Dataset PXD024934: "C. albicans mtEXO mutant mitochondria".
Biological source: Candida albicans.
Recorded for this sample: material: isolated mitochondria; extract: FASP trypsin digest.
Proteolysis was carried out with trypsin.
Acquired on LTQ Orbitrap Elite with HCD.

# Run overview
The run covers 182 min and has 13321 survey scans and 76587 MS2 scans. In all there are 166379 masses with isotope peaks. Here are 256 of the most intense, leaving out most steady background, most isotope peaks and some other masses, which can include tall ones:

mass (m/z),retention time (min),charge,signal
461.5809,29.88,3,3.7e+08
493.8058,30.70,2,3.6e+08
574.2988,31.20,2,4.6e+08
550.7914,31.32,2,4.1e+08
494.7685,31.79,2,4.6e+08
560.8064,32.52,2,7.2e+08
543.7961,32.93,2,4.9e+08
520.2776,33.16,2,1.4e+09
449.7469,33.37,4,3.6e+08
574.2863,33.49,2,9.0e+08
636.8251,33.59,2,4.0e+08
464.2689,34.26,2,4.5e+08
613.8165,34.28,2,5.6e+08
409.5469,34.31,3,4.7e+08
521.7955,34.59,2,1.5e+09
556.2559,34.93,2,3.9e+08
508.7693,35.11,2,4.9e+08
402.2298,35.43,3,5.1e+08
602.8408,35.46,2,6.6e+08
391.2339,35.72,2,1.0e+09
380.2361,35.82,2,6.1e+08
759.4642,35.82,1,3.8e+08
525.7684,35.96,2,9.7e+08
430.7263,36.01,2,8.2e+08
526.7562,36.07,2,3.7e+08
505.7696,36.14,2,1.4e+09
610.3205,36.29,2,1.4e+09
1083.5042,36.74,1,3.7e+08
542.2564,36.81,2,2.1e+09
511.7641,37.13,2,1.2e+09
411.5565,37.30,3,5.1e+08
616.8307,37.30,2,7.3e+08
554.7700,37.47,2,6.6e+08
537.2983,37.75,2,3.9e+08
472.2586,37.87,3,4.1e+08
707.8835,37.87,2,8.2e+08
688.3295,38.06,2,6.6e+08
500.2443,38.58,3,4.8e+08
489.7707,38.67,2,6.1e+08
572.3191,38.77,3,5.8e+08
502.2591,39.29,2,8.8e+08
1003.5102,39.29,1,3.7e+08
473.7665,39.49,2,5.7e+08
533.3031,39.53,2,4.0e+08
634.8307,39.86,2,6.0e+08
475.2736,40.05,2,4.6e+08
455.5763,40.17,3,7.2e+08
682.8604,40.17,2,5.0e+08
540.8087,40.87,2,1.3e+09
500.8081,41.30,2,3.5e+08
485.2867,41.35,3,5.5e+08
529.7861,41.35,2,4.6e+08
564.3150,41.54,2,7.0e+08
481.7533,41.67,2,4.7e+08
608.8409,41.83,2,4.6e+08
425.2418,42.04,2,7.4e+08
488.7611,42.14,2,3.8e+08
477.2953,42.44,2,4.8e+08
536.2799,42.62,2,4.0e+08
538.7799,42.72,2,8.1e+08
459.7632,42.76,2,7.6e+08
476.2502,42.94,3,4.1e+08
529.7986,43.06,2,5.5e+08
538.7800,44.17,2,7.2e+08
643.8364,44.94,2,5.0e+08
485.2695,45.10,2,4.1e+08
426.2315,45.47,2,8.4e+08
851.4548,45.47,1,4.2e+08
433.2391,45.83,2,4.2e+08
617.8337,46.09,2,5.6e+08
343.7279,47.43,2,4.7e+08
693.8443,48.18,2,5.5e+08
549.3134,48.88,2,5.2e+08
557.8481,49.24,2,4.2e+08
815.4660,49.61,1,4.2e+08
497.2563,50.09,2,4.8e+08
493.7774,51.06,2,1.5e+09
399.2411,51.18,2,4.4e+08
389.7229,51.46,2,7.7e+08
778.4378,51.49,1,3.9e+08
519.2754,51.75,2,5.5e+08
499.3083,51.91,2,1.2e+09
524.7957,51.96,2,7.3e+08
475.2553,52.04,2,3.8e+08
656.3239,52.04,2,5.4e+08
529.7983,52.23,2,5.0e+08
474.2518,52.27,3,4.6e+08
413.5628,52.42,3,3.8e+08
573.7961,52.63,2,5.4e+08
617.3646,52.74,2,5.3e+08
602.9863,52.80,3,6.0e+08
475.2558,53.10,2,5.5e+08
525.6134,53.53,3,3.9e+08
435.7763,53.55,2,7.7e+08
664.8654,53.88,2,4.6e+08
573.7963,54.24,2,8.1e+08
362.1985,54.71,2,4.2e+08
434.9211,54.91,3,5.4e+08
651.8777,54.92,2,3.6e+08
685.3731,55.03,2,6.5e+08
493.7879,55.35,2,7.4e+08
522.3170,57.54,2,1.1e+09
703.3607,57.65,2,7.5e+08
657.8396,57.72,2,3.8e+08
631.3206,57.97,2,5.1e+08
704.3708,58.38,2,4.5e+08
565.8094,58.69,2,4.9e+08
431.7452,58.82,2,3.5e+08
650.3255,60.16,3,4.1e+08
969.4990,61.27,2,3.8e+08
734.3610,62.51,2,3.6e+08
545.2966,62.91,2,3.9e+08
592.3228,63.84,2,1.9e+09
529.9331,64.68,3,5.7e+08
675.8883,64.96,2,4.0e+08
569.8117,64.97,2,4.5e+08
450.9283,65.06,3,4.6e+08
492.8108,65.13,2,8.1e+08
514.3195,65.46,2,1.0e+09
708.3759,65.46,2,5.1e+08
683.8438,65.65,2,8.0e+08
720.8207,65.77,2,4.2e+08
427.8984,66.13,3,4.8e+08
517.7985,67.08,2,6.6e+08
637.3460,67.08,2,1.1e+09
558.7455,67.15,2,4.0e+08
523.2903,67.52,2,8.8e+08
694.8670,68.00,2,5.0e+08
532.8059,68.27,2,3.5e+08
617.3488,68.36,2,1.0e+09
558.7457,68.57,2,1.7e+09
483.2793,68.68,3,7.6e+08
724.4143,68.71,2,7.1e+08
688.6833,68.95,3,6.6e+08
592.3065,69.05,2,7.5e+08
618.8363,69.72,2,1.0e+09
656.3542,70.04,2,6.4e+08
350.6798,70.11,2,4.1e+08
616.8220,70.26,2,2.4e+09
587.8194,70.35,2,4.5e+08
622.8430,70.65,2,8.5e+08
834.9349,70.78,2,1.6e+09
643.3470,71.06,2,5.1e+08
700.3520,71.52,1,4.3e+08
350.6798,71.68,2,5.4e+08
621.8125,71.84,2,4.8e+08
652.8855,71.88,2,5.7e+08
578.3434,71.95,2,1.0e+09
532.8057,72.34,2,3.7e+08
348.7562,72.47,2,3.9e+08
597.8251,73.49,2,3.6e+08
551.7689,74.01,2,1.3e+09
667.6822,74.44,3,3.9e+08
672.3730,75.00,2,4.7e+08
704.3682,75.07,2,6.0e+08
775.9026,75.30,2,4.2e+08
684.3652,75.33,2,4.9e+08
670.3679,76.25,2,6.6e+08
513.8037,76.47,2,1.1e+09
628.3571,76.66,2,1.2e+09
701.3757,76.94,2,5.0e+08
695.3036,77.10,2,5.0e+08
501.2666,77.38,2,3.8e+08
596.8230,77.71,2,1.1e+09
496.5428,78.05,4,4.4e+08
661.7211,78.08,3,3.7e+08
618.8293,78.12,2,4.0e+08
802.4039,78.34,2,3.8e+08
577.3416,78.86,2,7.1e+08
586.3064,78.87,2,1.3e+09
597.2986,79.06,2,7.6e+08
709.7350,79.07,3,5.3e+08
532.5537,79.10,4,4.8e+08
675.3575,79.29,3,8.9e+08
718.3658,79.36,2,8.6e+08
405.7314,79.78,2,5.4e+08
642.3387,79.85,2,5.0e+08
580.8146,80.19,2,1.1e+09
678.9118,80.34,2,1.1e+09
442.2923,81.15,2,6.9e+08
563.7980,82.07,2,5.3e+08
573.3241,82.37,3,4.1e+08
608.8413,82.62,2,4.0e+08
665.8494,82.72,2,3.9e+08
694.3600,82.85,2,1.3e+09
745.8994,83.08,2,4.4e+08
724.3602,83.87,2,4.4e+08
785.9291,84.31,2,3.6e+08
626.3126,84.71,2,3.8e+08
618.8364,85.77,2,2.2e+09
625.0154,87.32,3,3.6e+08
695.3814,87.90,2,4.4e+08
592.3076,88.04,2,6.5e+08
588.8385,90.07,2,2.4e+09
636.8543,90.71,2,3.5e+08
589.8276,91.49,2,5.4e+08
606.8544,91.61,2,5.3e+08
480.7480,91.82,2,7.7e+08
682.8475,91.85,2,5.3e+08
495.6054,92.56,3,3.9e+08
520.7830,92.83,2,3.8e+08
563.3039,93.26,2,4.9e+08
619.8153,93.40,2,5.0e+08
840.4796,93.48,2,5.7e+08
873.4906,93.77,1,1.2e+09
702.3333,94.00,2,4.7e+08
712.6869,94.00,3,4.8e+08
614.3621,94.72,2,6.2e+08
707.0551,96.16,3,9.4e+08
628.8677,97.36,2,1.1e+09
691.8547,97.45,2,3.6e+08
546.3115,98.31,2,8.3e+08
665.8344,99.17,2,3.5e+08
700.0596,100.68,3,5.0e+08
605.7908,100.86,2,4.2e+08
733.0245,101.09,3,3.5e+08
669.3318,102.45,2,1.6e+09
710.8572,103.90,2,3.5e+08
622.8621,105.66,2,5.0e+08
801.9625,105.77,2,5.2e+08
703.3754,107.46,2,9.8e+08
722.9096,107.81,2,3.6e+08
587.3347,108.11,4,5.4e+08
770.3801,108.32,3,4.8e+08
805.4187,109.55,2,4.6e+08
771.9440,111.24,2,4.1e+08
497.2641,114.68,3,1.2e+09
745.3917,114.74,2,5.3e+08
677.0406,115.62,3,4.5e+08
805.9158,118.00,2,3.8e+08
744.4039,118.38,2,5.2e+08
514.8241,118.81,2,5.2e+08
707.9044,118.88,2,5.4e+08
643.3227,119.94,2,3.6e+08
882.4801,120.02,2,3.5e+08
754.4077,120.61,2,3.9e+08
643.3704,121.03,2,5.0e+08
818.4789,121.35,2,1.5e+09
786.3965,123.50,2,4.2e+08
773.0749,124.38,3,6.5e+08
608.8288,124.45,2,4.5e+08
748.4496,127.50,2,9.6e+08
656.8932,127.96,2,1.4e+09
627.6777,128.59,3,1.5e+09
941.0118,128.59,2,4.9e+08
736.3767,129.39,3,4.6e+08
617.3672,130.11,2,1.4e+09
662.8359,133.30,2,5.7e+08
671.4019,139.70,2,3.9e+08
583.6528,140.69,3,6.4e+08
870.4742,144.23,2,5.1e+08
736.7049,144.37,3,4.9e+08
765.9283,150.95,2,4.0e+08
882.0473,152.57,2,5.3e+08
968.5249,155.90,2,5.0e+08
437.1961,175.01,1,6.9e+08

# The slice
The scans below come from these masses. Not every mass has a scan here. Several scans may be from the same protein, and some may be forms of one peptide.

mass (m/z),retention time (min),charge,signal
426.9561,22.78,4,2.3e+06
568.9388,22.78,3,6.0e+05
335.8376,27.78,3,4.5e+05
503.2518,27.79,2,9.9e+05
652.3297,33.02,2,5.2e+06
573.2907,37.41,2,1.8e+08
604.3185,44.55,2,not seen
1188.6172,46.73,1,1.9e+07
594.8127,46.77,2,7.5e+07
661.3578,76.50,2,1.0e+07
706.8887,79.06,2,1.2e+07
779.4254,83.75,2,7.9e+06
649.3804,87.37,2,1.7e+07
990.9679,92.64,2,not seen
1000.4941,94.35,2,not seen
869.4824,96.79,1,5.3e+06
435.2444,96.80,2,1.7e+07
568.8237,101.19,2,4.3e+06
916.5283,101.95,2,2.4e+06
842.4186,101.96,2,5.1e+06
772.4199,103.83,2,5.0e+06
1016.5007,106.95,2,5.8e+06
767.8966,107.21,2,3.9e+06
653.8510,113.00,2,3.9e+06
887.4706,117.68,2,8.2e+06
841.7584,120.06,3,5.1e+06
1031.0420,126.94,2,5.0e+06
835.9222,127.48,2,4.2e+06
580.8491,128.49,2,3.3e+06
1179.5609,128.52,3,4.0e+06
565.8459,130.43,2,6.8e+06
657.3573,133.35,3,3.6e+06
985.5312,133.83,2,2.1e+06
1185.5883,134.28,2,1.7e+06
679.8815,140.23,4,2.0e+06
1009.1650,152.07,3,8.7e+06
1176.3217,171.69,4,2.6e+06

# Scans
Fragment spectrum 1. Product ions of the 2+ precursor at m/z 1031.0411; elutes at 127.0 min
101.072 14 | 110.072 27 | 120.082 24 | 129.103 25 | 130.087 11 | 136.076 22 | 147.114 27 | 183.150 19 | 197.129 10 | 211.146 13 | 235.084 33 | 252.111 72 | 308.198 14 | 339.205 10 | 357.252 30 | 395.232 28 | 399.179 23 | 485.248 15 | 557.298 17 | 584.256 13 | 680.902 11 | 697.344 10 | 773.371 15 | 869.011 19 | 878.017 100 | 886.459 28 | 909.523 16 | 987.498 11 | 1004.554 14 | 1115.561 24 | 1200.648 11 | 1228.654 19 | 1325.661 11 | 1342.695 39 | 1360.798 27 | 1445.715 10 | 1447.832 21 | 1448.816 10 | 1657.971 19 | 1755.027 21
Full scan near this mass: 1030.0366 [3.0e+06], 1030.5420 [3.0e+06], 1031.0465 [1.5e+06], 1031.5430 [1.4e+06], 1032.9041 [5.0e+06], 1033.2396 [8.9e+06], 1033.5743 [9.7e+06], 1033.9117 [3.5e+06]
Peak labels: 147.114 y1 +K; 252.111 b2 +NH; 399.179 b3 +F; 584.256 b5 +NA; 697.344 b6 +L; 129.103 y1-H2O; 130.087 y1-NH3; 235.084 b2-NH3; 101.072 Imm-Q; 110.072 Imm-H; 120.082 Imm-F; 136.076 Imm-Y
Call: NHFNALYDNLLEQNLLK isolated at M+2
Match confidence: uncertain
Lower-ranked matches: NHFNALYDN(deam)LLEQNLLK isolated at M+1, outside chance; NHFNALYDNLLEQN(deam)LLK isolated at M+1, outside chance; NHFNALYDNLLEQ(deam)NLLK isolated at M+1, outside chance
Either deamidation, or the instrument picked a heavier isotope.
Source protein: Proteasome regulatory particle lid subunit (RPN6, A0A1D8PLW8)

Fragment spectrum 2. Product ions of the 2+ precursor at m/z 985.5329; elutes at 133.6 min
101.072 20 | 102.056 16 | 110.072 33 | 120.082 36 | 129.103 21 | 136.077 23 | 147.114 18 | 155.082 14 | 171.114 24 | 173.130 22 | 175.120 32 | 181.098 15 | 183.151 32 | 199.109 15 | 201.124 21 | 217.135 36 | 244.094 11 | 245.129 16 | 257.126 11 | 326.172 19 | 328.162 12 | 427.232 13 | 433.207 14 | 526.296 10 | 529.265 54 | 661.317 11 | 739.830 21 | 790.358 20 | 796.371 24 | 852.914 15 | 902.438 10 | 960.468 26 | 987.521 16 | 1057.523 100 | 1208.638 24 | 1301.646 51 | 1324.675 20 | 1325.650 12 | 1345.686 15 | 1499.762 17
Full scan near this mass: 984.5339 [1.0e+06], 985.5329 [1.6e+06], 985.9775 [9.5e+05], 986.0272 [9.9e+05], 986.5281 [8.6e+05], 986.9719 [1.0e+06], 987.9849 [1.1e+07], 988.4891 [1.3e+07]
Peak labels: 175.120 y1 +R; 1208.638 y10; 1345.686 y11 +H; 257.126 b3 +GAQ; 328.162 b4 +A; 427.232 b5 +V; 526.296 b6 +V; 101.072 a2; 110.072 Imm-H; 120.082 Imm-F; 136.077 Imm-Y
Call: GAQAVVVHPDYLFAVLDR
Match confidence: probable
Source protein: Fatty acid synthase subunit alpha (FAS2, P43098)

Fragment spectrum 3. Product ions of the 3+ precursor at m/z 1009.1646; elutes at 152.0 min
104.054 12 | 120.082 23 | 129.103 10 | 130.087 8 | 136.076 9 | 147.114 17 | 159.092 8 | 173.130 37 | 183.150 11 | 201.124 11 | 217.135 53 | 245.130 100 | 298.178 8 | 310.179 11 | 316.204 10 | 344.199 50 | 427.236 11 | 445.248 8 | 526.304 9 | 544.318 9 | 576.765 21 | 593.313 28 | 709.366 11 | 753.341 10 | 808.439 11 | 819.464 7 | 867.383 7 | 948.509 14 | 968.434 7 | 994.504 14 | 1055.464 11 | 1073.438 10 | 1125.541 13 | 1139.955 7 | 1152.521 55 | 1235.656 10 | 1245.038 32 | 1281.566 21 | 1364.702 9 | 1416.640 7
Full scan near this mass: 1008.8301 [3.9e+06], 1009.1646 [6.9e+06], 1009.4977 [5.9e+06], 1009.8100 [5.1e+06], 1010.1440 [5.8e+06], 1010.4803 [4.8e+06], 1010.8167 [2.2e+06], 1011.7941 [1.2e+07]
Peak labels: 147.114 y1 +K; 819.464 y8; 948.509 y9 +E; 1235.656 y12 +SSI; 1364.702 y13 +E; 709.366 b7; 808.439 b8 +V; 994.504 b10 +AD; 1125.541 b11 +M; 129.103 y1-H2O; 130.087 y1-NH3; 201.124 y4-NH3(2+); 104.054 Imm-M; 120.082 Imm-F
Call: GNSHSLLVADMPFGSFESSIEQATTTAVK isolated at M+1
Match confidence: probable
Source protein: 3-methyl-2-oxobutanoate hydroxymethyltransferase (CAALFM_C100510WA, Q5ABB3)

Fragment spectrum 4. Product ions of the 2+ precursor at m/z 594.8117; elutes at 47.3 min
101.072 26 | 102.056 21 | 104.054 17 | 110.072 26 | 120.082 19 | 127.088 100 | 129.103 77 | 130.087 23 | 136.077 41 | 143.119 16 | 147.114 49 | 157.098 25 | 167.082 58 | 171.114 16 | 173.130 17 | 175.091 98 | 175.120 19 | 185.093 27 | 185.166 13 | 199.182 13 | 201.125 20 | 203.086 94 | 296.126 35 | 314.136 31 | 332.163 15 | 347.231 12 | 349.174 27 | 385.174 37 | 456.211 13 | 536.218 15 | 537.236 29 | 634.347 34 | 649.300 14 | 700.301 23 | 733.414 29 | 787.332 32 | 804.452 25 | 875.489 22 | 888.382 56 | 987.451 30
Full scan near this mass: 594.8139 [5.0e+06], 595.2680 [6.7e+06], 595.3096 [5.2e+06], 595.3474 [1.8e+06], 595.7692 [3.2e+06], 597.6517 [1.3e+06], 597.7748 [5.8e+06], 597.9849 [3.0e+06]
Peak labels: 147.114 y1 +K; 536.218 y4 +DNC(cam); 649.300 y5 +I; 171.114 b2 +LG; 129.103 y1-H2O; 130.087 y1-NH3; 143.119 a2; 101.072 Imm-Q
Call: LGQQLIDNC(cam)K
Match confidence: probable
Source protein: Fatty acid synthase subunit alpha (FAS2, P43098)
Likely also present: AMVTSYGMSDK, 2+, precursor 595.27. Ions: 203.086 b2; 349.174 y3; 537.236 y5; 700.301 y6; 787.332 y7; 888.382 y8; 987.451 y9

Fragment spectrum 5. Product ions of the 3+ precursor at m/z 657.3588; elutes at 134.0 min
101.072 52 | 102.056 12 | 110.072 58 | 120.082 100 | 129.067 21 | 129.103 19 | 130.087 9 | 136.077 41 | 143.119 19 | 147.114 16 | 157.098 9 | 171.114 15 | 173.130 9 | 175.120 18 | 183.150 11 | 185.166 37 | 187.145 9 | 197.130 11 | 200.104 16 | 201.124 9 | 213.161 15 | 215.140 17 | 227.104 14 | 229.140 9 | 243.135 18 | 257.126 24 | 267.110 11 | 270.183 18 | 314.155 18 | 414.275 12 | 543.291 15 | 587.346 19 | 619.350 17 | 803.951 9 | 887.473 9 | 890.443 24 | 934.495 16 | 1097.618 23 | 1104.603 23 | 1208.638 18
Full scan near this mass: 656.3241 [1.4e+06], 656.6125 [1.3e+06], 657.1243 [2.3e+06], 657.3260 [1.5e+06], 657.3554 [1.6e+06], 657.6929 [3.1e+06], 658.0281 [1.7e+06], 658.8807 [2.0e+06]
The same neutral mass as scan 2, in a different charge state and at about the same time. Shared peaks include that scan's b3, y1 and y10.
Peak labels: 175.120 y1 +R; 1208.638 y10; 129.067 b2 +GA; 257.126 b3 +Q; 243.135 y4-NH3(2+); 101.072 a2; 143.119 internal AV-CO; 171.114 internal AV; 185.166 internal VL-CO; 200.104 internal AQ; 213.161 internal VL; 270.183 internal AVV; 110.072 Imm-H; 120.082 Imm-F; 136.077 Imm-Y
Call: GAQAVVVHPDYLFAVLDR
Match confidence: uncertain
Source protein: Fatty acid synthase subunit alpha (FAS2, P43098), if the peptide is right

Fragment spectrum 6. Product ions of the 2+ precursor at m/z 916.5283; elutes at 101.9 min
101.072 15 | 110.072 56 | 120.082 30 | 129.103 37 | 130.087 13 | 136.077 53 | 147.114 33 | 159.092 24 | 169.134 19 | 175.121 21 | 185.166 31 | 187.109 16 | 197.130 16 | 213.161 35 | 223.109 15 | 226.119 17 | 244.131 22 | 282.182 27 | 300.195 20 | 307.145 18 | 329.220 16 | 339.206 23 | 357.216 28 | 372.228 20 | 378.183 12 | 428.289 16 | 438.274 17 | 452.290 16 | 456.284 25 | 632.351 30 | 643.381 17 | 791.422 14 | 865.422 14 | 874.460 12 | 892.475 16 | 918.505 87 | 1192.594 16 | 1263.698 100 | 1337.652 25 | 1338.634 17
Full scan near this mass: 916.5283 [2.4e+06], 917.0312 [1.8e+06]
Peak labels: 147.114 y1 +K; 372.228 y3 +PQ; 643.381 y6 +GLT; 1263.698 y12; 632.351 y12(2+); 213.161 b2 +IV; 300.195 b3 +S; 456.284 b5 +VG; 129.103 y1-H2O; 130.087 y1-NH3; 282.182 b3-H2O; 438.274 b5-H2O; 185.166 a2; 428.289 a5; 169.134 internal PV-CO; 187.109 internal VS; 197.130 internal PV; 226.119 internal PQ; 244.131 internal SVG; 357.216 internal SVGI; 101.072 Imm-Q; 110.072 Imm-H
Call: IVSVGIPVMGHVGLTPQK
Match confidence: probable
Source protein: 3-methyl-2-oxobutanoate hydroxymethyltransferase (CAALFM_C100510WA, Q5ABB3)

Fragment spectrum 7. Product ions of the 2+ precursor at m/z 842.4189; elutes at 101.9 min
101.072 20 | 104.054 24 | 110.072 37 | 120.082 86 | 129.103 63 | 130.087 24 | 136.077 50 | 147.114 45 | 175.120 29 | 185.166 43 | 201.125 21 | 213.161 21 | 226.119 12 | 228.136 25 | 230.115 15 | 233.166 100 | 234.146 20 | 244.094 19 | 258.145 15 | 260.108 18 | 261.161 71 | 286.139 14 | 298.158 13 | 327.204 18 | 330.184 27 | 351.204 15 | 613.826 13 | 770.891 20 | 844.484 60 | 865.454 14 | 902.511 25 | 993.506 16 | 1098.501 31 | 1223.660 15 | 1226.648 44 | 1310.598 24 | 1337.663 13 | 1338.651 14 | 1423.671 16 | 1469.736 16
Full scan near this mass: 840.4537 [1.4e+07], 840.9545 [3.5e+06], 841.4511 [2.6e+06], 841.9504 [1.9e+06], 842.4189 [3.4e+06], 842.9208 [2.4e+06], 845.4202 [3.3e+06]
Peak labels: 147.114 y1 +K; 234.146 y2 +S; 865.454 y8; 993.506 y10 +GA; 1310.598 y13 +SDD; 1423.671 y14 +I; 261.161 b2 +FI; 129.103 y1-H2O; 130.087 y1-NH3; 233.166 a2; 244.094 internal DGA; 120.082 Imm-F
Call: FIISDDGAGENFAISK
Match confidence: probable
Source protein: XPG-I domain-containing protein (CAALFM_C403290WA, A0A1D8PLT5)

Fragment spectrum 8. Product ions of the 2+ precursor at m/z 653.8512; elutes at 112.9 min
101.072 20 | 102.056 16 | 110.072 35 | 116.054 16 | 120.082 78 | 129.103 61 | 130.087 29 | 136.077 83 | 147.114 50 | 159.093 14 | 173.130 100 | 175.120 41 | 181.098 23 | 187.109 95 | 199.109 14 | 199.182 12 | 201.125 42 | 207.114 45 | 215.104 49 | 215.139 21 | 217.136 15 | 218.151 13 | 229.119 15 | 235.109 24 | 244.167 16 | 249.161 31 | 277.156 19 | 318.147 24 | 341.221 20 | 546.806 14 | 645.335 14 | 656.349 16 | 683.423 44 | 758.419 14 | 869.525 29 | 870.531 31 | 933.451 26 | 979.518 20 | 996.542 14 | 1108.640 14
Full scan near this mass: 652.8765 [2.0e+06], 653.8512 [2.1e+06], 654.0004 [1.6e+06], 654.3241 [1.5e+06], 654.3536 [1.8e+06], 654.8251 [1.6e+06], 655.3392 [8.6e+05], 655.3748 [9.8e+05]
Peak labels: 147.114 y1 +K; 218.151 y2 +A; 979.518 y8; 546.806 y9(2+) +L; 215.104 b2 +DV; 129.103 y1-H2O; 130.087 y1-NH3; 201.125 y2-NH3; 187.109 a2; 645.335 prec-NH3(2+); 102.056 Imm-E; 120.082 Imm-F
Call: DVLDEFKEIAK
Match confidence: probable
Source protein: 3-methyl-2-oxobutanoate hydroxymethyltransferase (CAALFM_C100510WA, Q5ABB3)

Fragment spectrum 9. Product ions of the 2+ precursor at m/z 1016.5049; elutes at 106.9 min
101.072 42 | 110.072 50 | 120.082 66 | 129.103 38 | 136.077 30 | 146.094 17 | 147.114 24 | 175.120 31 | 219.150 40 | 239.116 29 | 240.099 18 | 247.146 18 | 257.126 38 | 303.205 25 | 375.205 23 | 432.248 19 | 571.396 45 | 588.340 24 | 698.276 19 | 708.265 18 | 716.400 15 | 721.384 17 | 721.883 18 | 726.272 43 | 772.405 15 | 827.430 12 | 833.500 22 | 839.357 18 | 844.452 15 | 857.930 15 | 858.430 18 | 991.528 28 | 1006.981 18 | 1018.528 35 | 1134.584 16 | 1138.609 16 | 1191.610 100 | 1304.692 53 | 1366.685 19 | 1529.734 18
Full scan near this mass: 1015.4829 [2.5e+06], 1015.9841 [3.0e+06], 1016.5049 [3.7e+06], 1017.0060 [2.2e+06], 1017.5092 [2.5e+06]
Peak labels: 147.114 y1 +K; 303.205 y3 +GV; 432.248 y4 +E; 588.340 y6 +GV; 716.400 y7 +Q; 844.452 y8 +Q; 991.528 y9 +F; 1138.609 y10 +F; 1366.685 y12 +NN; 1529.734 y13 +Y; 247.146 b2 +FV; 375.205 b3 +Q; 129.103 y1-H2O; 827.430 y8-NH3; 219.150 a2; 101.072 Imm-Q; 120.082 Imm-F; 136.077 Imm-Y
Call: FVQQYNNFFQQGVEGVK
Match confidence: secure
Source protein: 3-methyl-2-oxobutanoate hydroxymethyltransferase (CAALFM_C100510WA, Q5ABB3)

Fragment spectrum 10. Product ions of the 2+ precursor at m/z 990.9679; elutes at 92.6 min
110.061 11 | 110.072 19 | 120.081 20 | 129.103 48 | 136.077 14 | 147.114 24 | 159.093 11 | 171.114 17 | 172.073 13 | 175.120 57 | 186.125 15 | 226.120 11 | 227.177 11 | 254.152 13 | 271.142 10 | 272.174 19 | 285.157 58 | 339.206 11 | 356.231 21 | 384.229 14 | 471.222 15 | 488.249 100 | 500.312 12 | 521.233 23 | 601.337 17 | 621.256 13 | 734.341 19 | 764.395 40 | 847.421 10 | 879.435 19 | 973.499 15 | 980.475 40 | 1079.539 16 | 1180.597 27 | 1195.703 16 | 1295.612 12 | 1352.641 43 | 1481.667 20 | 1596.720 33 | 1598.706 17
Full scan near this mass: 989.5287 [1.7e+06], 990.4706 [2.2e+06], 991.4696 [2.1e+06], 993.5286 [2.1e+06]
Peak labels: 175.120 y1 +R; 488.249 y4 +PSE; 601.337 y5 +L; 764.395 y6 +Y; 879.435 y7 +D; 980.475 y8 +T; 1079.539 y9 +V; 1180.597 y10 +T; 1295.612 y11 +D; 1352.641 y12 +G; 1481.667 y13 +E; 1596.720 y14 +D; 171.114 b2 +IG; 285.157 b3 +N; 384.229 b4 +V; 471.222 y4-NH3; 356.231 a4; 172.073 internal GN; 271.142 internal GNV; 136.077 Imm-Y
Call: IGNVDEGDTVTDYLPSER isolated at M+1
Match confidence: probable

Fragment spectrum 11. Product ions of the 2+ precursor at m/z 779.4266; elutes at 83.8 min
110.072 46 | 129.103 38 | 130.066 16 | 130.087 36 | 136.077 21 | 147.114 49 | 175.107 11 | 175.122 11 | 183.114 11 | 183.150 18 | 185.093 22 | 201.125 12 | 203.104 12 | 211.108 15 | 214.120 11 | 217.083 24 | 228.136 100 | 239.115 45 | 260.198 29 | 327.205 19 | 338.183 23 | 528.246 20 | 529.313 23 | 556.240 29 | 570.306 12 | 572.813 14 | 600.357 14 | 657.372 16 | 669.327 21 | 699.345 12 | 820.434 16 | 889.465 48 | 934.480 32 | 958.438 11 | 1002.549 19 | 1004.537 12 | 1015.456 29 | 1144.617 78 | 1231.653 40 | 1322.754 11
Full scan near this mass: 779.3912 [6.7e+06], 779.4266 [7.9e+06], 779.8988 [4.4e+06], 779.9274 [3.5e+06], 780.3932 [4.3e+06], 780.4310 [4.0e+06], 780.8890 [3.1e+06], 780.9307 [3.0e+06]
Peak labels: 175.122 y1 +R; 529.313 y5; 657.372 y6 +Q; 820.434 y7 +Y; 934.480 y8 +N; 1144.617 y10 +PI; 572.813 y10(2+); 1231.653 y11 +S; 228.136 b2 +LN; 327.205 b3 +V; 211.108 b2-NH3; 136.077 Imm-Y
Call: LNVSPINYQGPISR
Match confidence: secure
Source protein: XPG-I domain-containing protein (CAALFM_C403290WA, A0A1D8PLT5)

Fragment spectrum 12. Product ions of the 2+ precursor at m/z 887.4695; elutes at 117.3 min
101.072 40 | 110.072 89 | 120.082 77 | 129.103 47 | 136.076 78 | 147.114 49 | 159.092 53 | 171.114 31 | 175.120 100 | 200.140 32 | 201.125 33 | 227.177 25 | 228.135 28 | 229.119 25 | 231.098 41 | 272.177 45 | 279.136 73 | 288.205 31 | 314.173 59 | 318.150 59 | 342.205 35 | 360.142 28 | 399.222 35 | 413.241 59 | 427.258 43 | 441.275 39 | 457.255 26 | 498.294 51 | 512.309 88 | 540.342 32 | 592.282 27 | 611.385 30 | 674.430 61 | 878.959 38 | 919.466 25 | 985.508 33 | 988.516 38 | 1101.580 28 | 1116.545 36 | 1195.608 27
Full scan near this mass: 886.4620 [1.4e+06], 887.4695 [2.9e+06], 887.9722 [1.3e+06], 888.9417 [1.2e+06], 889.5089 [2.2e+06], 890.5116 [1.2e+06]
Peak labels: 175.120 y1 +R; 457.255 y4 +PAN; 985.508 y9; 1116.545 y10 +M; 101.072 a1
Call: QDSVLLMALTNEPANR isolated at M+2
Match confidence: uncertain
Source protein: Fatty acid synthase subunit alpha (FAS2, P43098), if the peptide is right

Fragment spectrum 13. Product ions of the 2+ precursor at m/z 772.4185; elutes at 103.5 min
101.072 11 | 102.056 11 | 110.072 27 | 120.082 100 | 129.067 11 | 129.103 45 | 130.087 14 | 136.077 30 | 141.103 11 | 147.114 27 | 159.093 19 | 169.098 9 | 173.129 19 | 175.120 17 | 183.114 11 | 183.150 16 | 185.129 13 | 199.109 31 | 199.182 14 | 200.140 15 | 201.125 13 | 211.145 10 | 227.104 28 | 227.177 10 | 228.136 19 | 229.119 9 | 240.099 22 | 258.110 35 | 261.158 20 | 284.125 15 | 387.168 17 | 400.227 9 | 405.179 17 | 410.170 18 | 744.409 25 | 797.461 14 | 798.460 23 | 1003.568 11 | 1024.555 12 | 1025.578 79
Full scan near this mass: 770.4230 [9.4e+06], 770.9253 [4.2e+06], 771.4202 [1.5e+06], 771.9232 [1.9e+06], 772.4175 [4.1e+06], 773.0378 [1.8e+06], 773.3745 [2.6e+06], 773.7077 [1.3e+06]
Peak labels: 175.120 y1 +R; 744.409 y8; 1025.578 y11 +PAI; 258.110 b2 +EQ; 405.179 b3 +F; 240.099 b2-H2O; 387.168 b3-H2O; 102.056 a1; 228.136 internal IGG; 101.072 Imm-Q; 120.082 Imm-F
Call: EQFLPAIGGAPSSLR isolated at M+1
Match confidence: favoured
Source protein: XPG-I domain-containing protein (CAALFM_C403290WA, A0A1D8PLT5), if the peptide is right

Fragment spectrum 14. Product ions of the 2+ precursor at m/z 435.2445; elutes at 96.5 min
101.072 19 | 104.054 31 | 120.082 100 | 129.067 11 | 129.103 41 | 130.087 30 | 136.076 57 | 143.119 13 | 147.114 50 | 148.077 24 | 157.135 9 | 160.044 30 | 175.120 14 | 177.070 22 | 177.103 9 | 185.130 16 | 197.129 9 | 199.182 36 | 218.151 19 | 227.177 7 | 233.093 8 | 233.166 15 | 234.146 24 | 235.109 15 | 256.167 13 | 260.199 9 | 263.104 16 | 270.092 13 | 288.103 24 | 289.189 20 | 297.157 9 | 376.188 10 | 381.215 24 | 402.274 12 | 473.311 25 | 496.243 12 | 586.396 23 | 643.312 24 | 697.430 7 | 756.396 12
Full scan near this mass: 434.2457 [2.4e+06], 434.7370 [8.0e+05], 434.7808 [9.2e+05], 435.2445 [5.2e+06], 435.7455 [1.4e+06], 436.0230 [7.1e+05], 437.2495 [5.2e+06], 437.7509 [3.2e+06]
Peak labels: 147.114 y1 +K; 234.146 y2 +S; 381.215 y3 +F; 496.243 y4 +D; 643.312 y5 +F; 756.396 y6 +L; 227.177 b2 +IL; 129.103 y1-H2O; 130.087 y1-NH3; 199.182 a2; 376.188 internal LFD; 120.082 Imm-F
Call: ILFDFSK
Match confidence: probable

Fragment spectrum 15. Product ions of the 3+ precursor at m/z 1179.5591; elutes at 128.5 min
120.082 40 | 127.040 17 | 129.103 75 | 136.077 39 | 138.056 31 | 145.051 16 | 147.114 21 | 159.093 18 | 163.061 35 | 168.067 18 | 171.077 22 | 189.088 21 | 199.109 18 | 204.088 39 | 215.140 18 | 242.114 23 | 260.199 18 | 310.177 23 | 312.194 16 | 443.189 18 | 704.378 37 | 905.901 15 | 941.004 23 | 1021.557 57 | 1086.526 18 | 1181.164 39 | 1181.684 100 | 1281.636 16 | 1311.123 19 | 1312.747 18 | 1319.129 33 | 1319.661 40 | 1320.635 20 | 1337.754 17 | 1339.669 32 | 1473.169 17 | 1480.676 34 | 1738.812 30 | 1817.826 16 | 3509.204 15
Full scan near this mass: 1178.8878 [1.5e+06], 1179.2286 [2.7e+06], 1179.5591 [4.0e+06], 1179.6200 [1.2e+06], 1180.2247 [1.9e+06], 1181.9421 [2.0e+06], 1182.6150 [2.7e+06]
Peak labels: 147.114 y1 +K; 310.177 y2 +Y; 1281.636 y11; 1319.129 y23(2+); 1480.676 y25(2+) +YC(cam); 189.088 b2 +TS; 129.103 y1-H2O; 171.077 b2-H2O; 242.114 b3-H2O; 443.189 b5-H2O; 312.194 internal PTI; 136.077 Imm-Y
Call: TSANSIYC(cam)PTILQAELDC(cam)QSGILNSEDKDYK isolated at M+3
Match confidence: uncertain
Source protein: Proteasome regulatory particle lid subunit (RPN6, A0A1D8PLW8), if the peptide is right

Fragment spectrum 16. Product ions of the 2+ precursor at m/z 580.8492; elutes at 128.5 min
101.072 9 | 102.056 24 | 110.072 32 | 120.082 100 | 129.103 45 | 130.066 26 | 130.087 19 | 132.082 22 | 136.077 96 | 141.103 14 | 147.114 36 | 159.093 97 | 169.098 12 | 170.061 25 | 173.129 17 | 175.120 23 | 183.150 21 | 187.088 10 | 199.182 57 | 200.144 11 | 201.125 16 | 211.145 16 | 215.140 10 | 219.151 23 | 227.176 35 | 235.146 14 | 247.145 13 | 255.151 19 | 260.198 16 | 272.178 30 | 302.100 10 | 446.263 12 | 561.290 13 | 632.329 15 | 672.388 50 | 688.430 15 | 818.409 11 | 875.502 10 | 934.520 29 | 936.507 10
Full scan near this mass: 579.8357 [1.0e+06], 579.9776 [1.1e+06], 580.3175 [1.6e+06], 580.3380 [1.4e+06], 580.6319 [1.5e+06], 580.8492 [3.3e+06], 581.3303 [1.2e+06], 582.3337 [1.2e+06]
Peak labels: 175.120 y1 +R; 672.388 y5; 934.520 y7 +YV; 227.176 b2 +LL; 199.182 a2; 136.077 Imm-Y; 159.093 Imm-W
Call: LLYVPTWLR
Match confidence: probable
Source protein: Mannosyltransferase (ALG9, A0A1D8PE04)

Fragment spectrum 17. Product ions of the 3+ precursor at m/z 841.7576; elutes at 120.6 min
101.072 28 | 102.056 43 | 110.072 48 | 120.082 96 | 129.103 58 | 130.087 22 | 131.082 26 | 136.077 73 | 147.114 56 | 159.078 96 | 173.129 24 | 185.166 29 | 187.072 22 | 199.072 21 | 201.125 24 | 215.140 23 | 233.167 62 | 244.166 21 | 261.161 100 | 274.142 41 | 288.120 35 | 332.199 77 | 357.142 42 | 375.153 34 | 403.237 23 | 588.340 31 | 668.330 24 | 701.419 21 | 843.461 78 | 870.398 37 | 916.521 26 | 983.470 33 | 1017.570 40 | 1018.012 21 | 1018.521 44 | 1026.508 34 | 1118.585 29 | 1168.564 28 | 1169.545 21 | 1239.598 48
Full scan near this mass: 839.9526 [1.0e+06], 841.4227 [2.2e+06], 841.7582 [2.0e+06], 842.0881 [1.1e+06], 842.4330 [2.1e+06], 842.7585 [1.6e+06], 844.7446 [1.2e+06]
Peak labels: 147.114 y1 +K; 588.340 y5; 701.419 y6 +I; 916.521 y8 +SQ; 1017.570 y9 +T; 1018.012 y18(2+); 159.078 b2 +TG; 288.120 b3 +E; 375.153 b4 +S; 129.103 y1-H2O; 130.087 y1-NH3; 201.125 y2-NH3; 357.142 b4-H2O; 131.082 a2; 101.072 Imm-Q; 102.056 Imm-E; 110.072 Imm-H; 120.082 Imm-F; 1018.521 y18(2+) M+1
Call: TGESISMVTSHDFITSQILEQAK isolated at M+1
Match confidence: probable
Source protein: 3-methyl-2-oxobutanoate hydroxymethyltransferase (CAALFM_C100510WA, Q5ABB3)

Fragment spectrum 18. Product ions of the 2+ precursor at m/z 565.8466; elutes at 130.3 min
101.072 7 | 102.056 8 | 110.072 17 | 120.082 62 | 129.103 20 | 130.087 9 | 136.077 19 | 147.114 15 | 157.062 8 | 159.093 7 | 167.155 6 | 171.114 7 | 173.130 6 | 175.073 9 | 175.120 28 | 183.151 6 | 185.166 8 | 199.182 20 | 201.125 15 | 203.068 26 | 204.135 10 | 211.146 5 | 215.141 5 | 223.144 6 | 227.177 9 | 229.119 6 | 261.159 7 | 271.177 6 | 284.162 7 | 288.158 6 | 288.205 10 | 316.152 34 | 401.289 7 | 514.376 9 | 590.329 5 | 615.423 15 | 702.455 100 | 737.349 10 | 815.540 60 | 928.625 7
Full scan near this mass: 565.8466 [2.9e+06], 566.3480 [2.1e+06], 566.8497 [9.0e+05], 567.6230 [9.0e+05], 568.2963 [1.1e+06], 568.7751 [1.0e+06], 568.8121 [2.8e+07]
Peak labels: 175.120 y1 +R; 288.205 y2 +L; 401.289 y3 +L; 514.376 y4 +I; 615.423 y5 +T; 702.455 y6 +S; 815.540 y7 +I; 928.625 y8 +I; 203.068 b2 +SD; 316.152 b3 +I; 271.177 y2-NH3; 175.073 a2; 288.158 a3; 173.130 internal IS-CO; 199.182 internal II-CO; 201.125 internal IS; 215.141 internal TI; 227.177 internal II; 229.119 internal DI
Call: SDIISTILLR
Match confidence: secure
Source protein: XPG-I domain-containing protein (CAALFM_C403290WA, A0A1D8PLT5)

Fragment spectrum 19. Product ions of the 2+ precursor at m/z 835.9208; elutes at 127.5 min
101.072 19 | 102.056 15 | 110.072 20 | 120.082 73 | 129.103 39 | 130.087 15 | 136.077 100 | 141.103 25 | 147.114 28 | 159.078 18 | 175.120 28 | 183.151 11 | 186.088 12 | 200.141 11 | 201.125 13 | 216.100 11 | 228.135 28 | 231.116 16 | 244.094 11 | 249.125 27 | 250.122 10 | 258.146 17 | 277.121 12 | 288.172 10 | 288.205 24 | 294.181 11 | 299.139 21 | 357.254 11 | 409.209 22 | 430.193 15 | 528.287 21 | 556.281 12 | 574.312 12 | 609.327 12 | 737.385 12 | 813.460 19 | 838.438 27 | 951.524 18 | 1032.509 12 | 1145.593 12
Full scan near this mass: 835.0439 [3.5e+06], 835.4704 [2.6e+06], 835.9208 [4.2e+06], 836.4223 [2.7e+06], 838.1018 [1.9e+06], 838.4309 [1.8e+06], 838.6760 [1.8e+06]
Peak labels: 147.114 y1 +K; 737.385 y6; 838.438 y7 +T; 951.524 y8 +L; 277.121 b2 +EF; 129.103 y1-H2O; 130.087 y1-NH3; 102.056 a1; 249.125 a2; 186.088 internal AN; 201.125 internal SL; 216.100 internal EN-CO; 244.094 internal EN; 120.082 Imm-F; 136.077 Imm-Y
Call: EFENSLLTYANELK
Match confidence: probable
Source protein: Proteasome regulatory particle lid subunit (RPN6, A0A1D8PLW8)

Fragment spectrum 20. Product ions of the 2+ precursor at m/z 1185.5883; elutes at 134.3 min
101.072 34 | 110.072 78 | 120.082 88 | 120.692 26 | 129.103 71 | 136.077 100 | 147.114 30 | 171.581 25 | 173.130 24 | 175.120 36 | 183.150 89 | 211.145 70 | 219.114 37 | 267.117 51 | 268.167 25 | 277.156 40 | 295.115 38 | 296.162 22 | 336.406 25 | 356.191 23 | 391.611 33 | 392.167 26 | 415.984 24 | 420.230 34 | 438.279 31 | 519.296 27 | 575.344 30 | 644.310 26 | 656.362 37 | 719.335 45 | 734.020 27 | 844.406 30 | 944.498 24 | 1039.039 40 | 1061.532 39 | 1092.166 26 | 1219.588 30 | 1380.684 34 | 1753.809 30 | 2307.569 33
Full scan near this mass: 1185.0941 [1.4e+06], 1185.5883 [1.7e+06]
Peak labels: 147.114 y1 +K; 420.230 y4 +AMA; 519.296 y5 +V; 656.362 y6 +H; 1061.532 y9 +ELY; 1380.684 y12 +GYV; 295.115 b2 +YM; 392.167 b3 +P; 129.103 y1-H2O; 844.406 b7-NH3; 267.117 a2; 101.072 Imm-Q; 110.072 Imm-H; 136.077 Imm-Y
Call: YMPILN(deam)QEGYVELYHVAMAK
Match confidence: uncertain
Lower-ranked matches: YMPILNQ(deam)EGYVELYHVAMAK, outside chance; YMPILNQEGYVELYHVAMAK isolated at M+1, outside chance
Either deamidation, or the instrument picked a heavier isotope.
Source protein: XPG-I domain-containing protein (CAALFM_C403290WA, A0A1D8PLT5)

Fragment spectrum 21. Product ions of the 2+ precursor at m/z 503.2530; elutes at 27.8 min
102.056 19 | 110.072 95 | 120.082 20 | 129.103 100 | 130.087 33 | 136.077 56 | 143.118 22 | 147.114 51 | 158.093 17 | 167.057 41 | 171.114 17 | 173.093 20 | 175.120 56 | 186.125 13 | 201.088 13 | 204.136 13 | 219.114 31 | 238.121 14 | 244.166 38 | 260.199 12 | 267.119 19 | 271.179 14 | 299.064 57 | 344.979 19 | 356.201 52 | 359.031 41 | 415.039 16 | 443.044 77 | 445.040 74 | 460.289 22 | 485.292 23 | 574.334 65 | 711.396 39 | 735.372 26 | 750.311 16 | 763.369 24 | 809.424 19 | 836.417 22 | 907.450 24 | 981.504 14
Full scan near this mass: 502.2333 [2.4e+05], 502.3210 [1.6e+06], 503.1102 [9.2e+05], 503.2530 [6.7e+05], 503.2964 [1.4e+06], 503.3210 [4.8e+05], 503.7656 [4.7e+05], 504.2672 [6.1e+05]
Peak labels: 175.120 y1 +R; 460.289 y4 +AIT; 574.334 y5 +N; 711.396 y6 +H; 356.201 y6(2+); 158.093 y1-NH3; 267.119 a2; 110.072 Imm-H; 136.077 Imm-Y
Call: YMHNAITR
Match confidence: secure
Source protein: Fatty acid synthase subunit alpha (FAS2, P43098)

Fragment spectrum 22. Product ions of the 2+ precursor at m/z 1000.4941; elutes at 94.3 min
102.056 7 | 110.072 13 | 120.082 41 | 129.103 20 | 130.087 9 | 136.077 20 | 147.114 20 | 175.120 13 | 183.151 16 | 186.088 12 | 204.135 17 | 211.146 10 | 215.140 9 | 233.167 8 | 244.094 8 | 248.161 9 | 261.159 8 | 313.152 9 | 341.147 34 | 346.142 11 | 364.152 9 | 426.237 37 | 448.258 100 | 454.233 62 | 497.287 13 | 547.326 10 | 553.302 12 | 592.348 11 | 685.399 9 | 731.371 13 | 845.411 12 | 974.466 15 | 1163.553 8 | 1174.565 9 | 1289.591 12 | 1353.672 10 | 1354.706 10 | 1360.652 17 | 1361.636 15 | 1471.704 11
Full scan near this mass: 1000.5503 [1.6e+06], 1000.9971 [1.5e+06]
Peak labels: 175.120 y1 +R; 731.371 y6; 845.411 y7 +N; 974.466 y8 +E; 1174.565 y10 +TV; 1289.591 y11 +D; 1360.652 y12 +A; 186.088 b2 +NA; 102.056 Imm-E
Call: NALNNLADTVENPEQTTR
Match confidence: probable
Source protein: UTP--glucose-1-phosphate uridylyltransferase (UGP1, Q59KI0)

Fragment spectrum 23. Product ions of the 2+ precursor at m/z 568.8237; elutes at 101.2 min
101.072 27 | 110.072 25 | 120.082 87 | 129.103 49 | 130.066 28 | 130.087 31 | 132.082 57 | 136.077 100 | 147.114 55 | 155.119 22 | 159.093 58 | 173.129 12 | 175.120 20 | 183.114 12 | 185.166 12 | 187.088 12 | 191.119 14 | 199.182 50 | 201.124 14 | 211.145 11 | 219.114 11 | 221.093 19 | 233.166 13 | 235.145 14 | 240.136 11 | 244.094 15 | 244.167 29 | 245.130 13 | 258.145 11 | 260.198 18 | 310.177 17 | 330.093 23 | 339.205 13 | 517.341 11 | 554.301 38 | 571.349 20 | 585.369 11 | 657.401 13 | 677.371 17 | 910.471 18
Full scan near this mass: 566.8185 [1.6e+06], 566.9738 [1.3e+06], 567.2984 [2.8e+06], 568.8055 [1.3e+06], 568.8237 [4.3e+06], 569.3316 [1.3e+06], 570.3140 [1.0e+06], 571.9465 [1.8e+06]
Peak labels: 147.114 y1 +K; 310.177 y2 +Y; 554.301 y4 +PF; 910.471 y7 +DQL; 129.103 y1-H2O; 130.087 y1-NH3; 199.182 a2; 339.205 internal QLP; 101.072 Imm-Q; 120.082 Imm-F; 136.077 Imm-Y
Call: LIDQLPFYK
Match confidence: secure
Source protein: XPG-I domain-containing protein (CAALFM_C403290WA, A0A1D8PLT5)

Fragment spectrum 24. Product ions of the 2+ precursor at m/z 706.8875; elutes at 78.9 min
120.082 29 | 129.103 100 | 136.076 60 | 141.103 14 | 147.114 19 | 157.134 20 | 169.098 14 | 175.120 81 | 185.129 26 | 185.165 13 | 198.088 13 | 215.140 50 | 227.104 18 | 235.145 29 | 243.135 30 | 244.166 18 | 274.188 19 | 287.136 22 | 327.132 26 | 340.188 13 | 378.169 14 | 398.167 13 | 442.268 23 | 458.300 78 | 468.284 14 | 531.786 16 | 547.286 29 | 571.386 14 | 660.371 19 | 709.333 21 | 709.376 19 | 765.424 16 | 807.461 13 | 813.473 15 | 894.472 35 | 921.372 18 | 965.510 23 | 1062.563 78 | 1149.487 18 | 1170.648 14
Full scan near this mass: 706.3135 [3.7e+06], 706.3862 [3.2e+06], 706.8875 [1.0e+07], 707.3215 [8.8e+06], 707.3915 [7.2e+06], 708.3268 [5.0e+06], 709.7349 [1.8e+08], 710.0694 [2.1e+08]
Peak labels: 147.114 y1 +K; 458.300 y4 +PTI; 571.386 y5 +I; 1170.648 y11; 243.135 b2 +IE; 129.103 y1-H2O; 215.140 a2
Call: IEGGNEEIIPTIK
Match confidence: probable
Source protein: 3-methyl-2-oxobutanoate hydroxymethyltransferase (CAALFM_C100510WA, Q5ABB3)

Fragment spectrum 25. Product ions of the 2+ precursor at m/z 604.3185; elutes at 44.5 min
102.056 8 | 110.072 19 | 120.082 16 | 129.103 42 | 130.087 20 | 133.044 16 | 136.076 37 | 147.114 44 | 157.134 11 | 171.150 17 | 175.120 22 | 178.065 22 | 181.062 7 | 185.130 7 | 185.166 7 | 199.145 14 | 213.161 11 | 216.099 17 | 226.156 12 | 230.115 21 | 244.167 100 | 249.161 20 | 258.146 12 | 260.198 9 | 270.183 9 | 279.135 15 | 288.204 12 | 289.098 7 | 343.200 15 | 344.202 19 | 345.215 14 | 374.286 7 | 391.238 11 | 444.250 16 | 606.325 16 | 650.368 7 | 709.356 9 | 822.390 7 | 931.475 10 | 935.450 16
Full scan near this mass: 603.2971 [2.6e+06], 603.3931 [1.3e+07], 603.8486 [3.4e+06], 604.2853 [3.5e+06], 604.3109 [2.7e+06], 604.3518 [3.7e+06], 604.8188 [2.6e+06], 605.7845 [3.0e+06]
Peak labels: 147.114 y1 +K; 345.215 y3 +PT; 931.475 y8; 129.103 y1-H2O; 130.087 y1-NH3; 249.161 a2; 102.056 Imm-E; 136.076 Imm-Y
Call: IYETLNEPTK
Match confidence: favoured
Lower-ranked matches: LYDLGEQELK, outside chance
More than one sequence is compatible with the scan.
Source protein: Proteasome regulatory particle lid subunit (RPN6, A0A1D8PLW8), if the peptide is right

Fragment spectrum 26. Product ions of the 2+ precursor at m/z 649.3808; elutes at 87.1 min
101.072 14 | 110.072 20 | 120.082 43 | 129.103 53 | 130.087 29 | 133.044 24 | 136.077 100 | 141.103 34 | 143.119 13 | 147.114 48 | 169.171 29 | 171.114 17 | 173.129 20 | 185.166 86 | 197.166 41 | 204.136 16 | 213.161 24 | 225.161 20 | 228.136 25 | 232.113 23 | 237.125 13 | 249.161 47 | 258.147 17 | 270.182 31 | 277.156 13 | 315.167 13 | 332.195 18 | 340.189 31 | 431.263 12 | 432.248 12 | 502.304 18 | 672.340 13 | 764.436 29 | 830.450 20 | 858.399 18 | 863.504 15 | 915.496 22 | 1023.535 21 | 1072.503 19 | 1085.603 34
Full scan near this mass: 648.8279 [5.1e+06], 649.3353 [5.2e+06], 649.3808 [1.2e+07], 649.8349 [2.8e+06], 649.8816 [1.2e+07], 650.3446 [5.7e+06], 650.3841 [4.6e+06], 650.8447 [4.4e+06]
Peak labels: 147.114 y1 +K; 204.136 y2 +G; 432.248 y4 +VE; 915.496 y8; 1085.603 y10 +GL; 213.161 b2 +VI; 270.182 b3 +G; 129.103 y1-H2O; 130.087 y1-NH3; 315.167 y3-H2O; 185.166 a2; 101.072 Imm-Q
Call: VIGLNLQQVEGK
Match confidence: secure
Source protein: Proteasome regulatory particle lid subunit (RPN6, A0A1D8PLW8)
Likely also present: LYC(cam)VYVAVGQK, 2+, precursor 650.34. Ions: 277.156 b2; 332.195 y3; 431.263 y4; 502.304 y5; 764.436 y7; 863.504 y8; 1023.535 y9

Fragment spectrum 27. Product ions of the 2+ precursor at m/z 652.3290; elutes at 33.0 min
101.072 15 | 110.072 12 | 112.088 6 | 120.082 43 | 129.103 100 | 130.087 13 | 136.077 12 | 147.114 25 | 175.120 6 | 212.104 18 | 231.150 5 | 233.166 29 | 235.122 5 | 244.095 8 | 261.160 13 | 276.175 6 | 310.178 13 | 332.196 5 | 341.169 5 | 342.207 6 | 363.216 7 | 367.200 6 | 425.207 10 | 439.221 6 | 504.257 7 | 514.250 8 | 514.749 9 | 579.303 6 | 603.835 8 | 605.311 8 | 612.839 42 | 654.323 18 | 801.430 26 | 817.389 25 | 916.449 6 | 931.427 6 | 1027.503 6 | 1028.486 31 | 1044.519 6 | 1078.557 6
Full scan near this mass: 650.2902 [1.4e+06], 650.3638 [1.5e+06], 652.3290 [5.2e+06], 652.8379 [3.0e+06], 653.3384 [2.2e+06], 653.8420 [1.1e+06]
Peak labels: 147.114 y1 +K; 310.178 y2 +Y; 367.200 y3 +G; 504.257 y4 +H; 605.311 y5 +T; 817.389 y7 +PD; 931.427 y8 +N; 1028.486 y9 +P; 514.749 y9(2+); 276.175 b2 +KF; 129.103 y1-H2O; 130.087 y1-NH3; 341.169 b6-H2O(2+); 110.072 Imm-H; 120.082 Imm-F; 136.077 Imm-Y
Call: KFPNPDTHGYK
Match confidence: secure
Source protein: 3-methyl-2-oxobutanoate hydroxymethyltransferase (CAALFM_C100510WA, Q5ABB3)

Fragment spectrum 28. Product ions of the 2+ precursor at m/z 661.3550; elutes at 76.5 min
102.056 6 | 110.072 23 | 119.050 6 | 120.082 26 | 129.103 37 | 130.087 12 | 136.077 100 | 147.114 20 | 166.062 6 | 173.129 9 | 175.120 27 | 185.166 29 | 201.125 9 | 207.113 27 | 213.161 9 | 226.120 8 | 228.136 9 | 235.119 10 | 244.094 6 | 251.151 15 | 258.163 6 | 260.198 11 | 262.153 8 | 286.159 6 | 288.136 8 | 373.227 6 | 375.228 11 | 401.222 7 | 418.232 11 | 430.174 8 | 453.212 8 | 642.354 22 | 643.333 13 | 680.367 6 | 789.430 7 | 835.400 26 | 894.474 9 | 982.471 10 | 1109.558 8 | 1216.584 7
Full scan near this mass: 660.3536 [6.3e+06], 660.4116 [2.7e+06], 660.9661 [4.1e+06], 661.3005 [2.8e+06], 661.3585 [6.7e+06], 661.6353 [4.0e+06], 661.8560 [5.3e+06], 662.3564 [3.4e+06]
Peak labels: 147.114 y1 +K; 260.198 y2 +I; 680.367 y5 +YQE; 1109.558 y9; 213.161 b2 +LV; 642.354 b6; 129.103 y1-H2O; 130.087 y1-NH3; 185.166 a2; 102.056 Imm-E; 136.077 Imm-Y
Call: LVDNSLYQEIK
Match confidence: probable
Source protein: XPG-I domain-containing protein (CAALFM_C403290WA, A0A1D8PLT5)
Likely also present: YADAETNPHFPGIDYDR, 3+, precursor 660.97. Ions: 175.120 y1; 453.212 y3; 835.400 y7; 982.471 y8; 1216.584 y10

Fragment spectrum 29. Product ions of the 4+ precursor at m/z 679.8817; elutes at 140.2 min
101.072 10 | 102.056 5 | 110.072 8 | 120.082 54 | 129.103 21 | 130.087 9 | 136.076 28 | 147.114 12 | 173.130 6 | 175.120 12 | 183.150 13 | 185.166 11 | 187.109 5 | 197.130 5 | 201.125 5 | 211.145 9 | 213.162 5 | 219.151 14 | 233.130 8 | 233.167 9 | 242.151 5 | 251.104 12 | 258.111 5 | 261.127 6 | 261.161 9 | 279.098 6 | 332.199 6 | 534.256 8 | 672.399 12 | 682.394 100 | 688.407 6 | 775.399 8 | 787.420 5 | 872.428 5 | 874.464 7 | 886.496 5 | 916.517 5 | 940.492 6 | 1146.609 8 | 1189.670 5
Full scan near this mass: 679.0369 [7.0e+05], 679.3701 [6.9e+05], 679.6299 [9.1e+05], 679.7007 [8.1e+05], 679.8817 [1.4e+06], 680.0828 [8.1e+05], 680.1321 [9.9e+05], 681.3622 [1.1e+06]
Peak labels: none made
Call: unassigned

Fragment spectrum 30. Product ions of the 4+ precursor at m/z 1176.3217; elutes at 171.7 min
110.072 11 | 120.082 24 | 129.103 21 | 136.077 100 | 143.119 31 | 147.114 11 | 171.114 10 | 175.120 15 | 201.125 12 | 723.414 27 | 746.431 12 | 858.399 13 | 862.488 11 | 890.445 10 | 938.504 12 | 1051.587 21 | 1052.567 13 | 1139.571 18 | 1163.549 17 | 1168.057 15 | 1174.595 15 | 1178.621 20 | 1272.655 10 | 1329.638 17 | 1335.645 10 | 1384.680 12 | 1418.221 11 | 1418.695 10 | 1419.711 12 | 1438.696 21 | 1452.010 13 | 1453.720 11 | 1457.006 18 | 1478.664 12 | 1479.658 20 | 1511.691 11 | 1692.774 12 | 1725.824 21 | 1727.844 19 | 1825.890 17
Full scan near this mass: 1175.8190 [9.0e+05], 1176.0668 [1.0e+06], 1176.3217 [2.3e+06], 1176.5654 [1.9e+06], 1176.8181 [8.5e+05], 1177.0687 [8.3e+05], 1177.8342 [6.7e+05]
Peak labels: none made
Call: no reliable match

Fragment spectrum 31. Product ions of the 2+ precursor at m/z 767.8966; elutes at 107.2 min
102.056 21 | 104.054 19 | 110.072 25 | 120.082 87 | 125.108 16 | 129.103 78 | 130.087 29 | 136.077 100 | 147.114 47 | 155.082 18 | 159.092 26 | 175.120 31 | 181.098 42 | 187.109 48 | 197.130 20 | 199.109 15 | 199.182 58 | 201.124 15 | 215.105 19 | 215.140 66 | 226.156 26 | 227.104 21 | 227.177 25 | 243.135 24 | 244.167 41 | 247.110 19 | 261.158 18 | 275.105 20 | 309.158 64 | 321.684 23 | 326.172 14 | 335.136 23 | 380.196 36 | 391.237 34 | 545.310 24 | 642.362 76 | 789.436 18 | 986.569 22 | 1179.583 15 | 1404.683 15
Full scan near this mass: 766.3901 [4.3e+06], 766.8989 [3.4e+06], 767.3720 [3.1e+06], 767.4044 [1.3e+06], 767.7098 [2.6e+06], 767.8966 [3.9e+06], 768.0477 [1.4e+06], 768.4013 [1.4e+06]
Peak labels: 147.114 y1 +K; 244.167 y2 +P; 1179.583 y10; 227.177 b2 +LI; 129.103 y1-H2O; 130.087 y1-NH3; 226.156 y2-H2O; 1404.683 y12-NH3; 199.182 a2; 335.136 internal NGY; 102.056 Imm-E; 120.082 Imm-F; 136.077 Imm-Y
Call: LIEPELFNGYDPK
Match confidence: probable
Source protein: Fatty acid synthase subunit alpha (FAS2, P43098)

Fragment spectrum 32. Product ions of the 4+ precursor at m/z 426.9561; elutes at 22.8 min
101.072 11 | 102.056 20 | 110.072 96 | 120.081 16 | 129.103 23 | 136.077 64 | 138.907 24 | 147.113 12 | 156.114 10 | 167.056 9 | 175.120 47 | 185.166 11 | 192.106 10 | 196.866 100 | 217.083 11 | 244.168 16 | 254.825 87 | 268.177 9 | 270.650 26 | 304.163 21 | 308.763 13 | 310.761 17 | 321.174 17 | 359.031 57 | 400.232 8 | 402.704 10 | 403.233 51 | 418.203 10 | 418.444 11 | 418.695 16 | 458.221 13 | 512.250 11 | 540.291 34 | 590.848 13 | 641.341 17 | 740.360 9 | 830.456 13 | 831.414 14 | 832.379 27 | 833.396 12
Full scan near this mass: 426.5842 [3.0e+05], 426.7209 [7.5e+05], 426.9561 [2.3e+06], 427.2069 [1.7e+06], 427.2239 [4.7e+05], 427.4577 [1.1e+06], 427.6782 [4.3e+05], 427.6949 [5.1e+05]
Peak labels: 175.120 y1 +R; 304.163 y2 +E; 403.233 y3 +V; 540.291 y4 +H; 270.650 y4(2+); 641.341 y5 +T; 321.174 y5(2+); 402.704 y6(2+) +Y; 400.232 b3 +KRD; 458.221 y7-H2O(2+); 268.177 b2-NH3; 192.106 b3-NH3(2+); 512.250 b4-NH3; 101.072 Imm-Q; 102.056 Imm-E; 110.072 Imm-H; 136.077 Imm-Y
Call: KRDEQDEYTHVER
Match confidence: secure
Source protein: Polyadenylate-binding protein, cytoplasmic and nuclear (FOB64_002522, A0A8H6C0E5)

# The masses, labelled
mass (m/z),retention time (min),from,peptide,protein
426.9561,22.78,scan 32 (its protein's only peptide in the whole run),KRDEQDEYTHVER,"Polyadenylate-binding protein, cytoplasmic and nuclear (A0A8H6C0E5) (rests on one peptide)"
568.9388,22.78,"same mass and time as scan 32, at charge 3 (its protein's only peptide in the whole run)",KRDEQDEYTHVER,"Polyadenylate-binding protein, cytoplasmic and nuclear (A0A8H6C0E5) (rests on one peptide)"
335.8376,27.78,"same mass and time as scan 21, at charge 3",YMHNAITR,FAS2
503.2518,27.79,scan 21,YMHNAITR,FAS2
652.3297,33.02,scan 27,KFPNPDTHGYK,3-methyl-2-oxobutanoate hydroxymethyltransferase (Q5ABB3)
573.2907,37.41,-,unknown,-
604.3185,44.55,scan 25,IYETLNEPTK (uncertain),"RPN6, if the peptide is right"
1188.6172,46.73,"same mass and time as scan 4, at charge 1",LGQQLIDNC(cam)K,FAS2
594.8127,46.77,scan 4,LGQQLIDNC(cam)K,FAS2
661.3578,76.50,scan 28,LVDNSLYQEIK,XPG-I domain-containing protein (A0A1D8PLT5)
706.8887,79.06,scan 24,IEGGNEEIIPTIK,3-methyl-2-oxobutanoate hydroxymethyltransferase (Q5ABB3)
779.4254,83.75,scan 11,LNVSPINYQGPISR,XPG-I domain-containing protein (A0A1D8PLT5)
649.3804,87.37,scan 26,VIGLNLQQVEGK,RPN6
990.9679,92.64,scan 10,IGNVDEGDTVTDYLPSER isolated at M+1,-
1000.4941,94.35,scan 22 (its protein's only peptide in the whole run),NALNNLADTVENPEQTTR,UGP1 (rests on one peptide)
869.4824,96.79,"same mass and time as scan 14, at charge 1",ILFDFSK,-
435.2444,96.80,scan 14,ILFDFSK,-
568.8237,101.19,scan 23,LIDQLPFYK,XPG-I domain-containing protein (A0A1D8PLT5)
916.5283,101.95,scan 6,IVSVGIPVMGHVGLTPQK,3-methyl-2-oxobutanoate hydroxymethyltransferase (Q5ABB3)
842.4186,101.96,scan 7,FIISDDGAGENFAISK,XPG-I domain-containing protein (A0A1D8PLT5)
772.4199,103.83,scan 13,EQFLPAIGGAPSSLR isolated at M+1 (uncertain),"XPG-I domain-containing protein (A0A1D8PLT5), if the peptide is right"
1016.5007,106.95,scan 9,FVQQYNNFFQQGVEGVK,3-methyl-2-oxobutanoate hydroxymethyltransferase (Q5ABB3)
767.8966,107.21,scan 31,LIEPELFNGYDPK,FAS2
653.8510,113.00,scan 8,DVLDEFKEIAK,3-methyl-2-oxobutanoate hydroxymethyltransferase (Q5ABB3)
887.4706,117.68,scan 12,QDSVLLMALTNEPANR isolated at M+2 (only a guess),"FAS2, if the peptide is right"
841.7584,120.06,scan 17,TGESISMVTSHDFITSQILEQAK isolated at M+1,3-methyl-2-oxobutanoate hydroxymethyltransferase (Q5ABB3)
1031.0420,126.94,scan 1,NHFNALYDNLLEQNLLK isolated at M+2 (uncertain),RPN6
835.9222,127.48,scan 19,EFENSLLTYANELK,RPN6
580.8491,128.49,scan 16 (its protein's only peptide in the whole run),LLYVPTWLR,ALG9 (rests on one peptide)
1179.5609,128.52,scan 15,TSANSIYC(cam)PTILQAELDC(cam)QSGILNSEDKDYK isolated at M+3 (uncertain),"RPN6, if the peptide is right"
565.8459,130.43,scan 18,SDIISTILLR,XPG-I domain-containing protein (A0A1D8PLT5)
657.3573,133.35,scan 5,GAQAVVVHPDYLFAVLDR (uncertain),"FAS2, if the peptide is right"
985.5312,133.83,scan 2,GAQAVVVHPDYLFAVLDR,FAS2
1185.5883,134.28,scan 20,YMPILN(deam)QEGYVELYHVAMAK (uncertain),XPG-I domain-containing protein (A0A1D8PLT5)
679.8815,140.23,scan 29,unknown,-
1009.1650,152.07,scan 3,GNSHSLLVADMPFGSFESSIEQATTTAVK isolated at M+1,3-methyl-2-oxobutanoate hydroxymethyltransferase (Q5ABB3)
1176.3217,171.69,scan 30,unknown,-

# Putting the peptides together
- Scans 1, 19 and 26: 3 peptides of Proteasome regulatory particle lid subunit (RPN6, A0A1D8PLW8). These scans cover residues 314-327, 334-350 and 366-377 of its 435 residues. Scans 15 and 25 may belong here too.
- Scans 2, 4, 21 and 31: 4 peptides of Fatty acid synthase subunit alpha (FAS2, P43098). These scans cover residues 471-480, 1104-1116, 1654-1671 and 1691-1698 of its 1885 residues. Scans 5 and 12 may belong here too.
- Scans 3, 6, 8, 9, 17, 24 and 27: 7 peptides of 3-methyl-2-oxobutanoate hydroxymethyltransferase (CAALFM_C100510WA, Q5ABB3). These scans cover residues 40-62, 100-128, 140-152, 154-171, 257-273, 283-293 and 297-307 of its 309 residues.
- Scans 7, 11, 18, 20, 23 and 28: 6 peptides of XPG-I domain-containing protein (CAALFM_C403290WA, A0A1D8PLT5). These scans cover residues 350-369, 548-563, 583-592, 712-725, 774-782 and 878-888 of its 898 residues. Scan 13 may belong here too.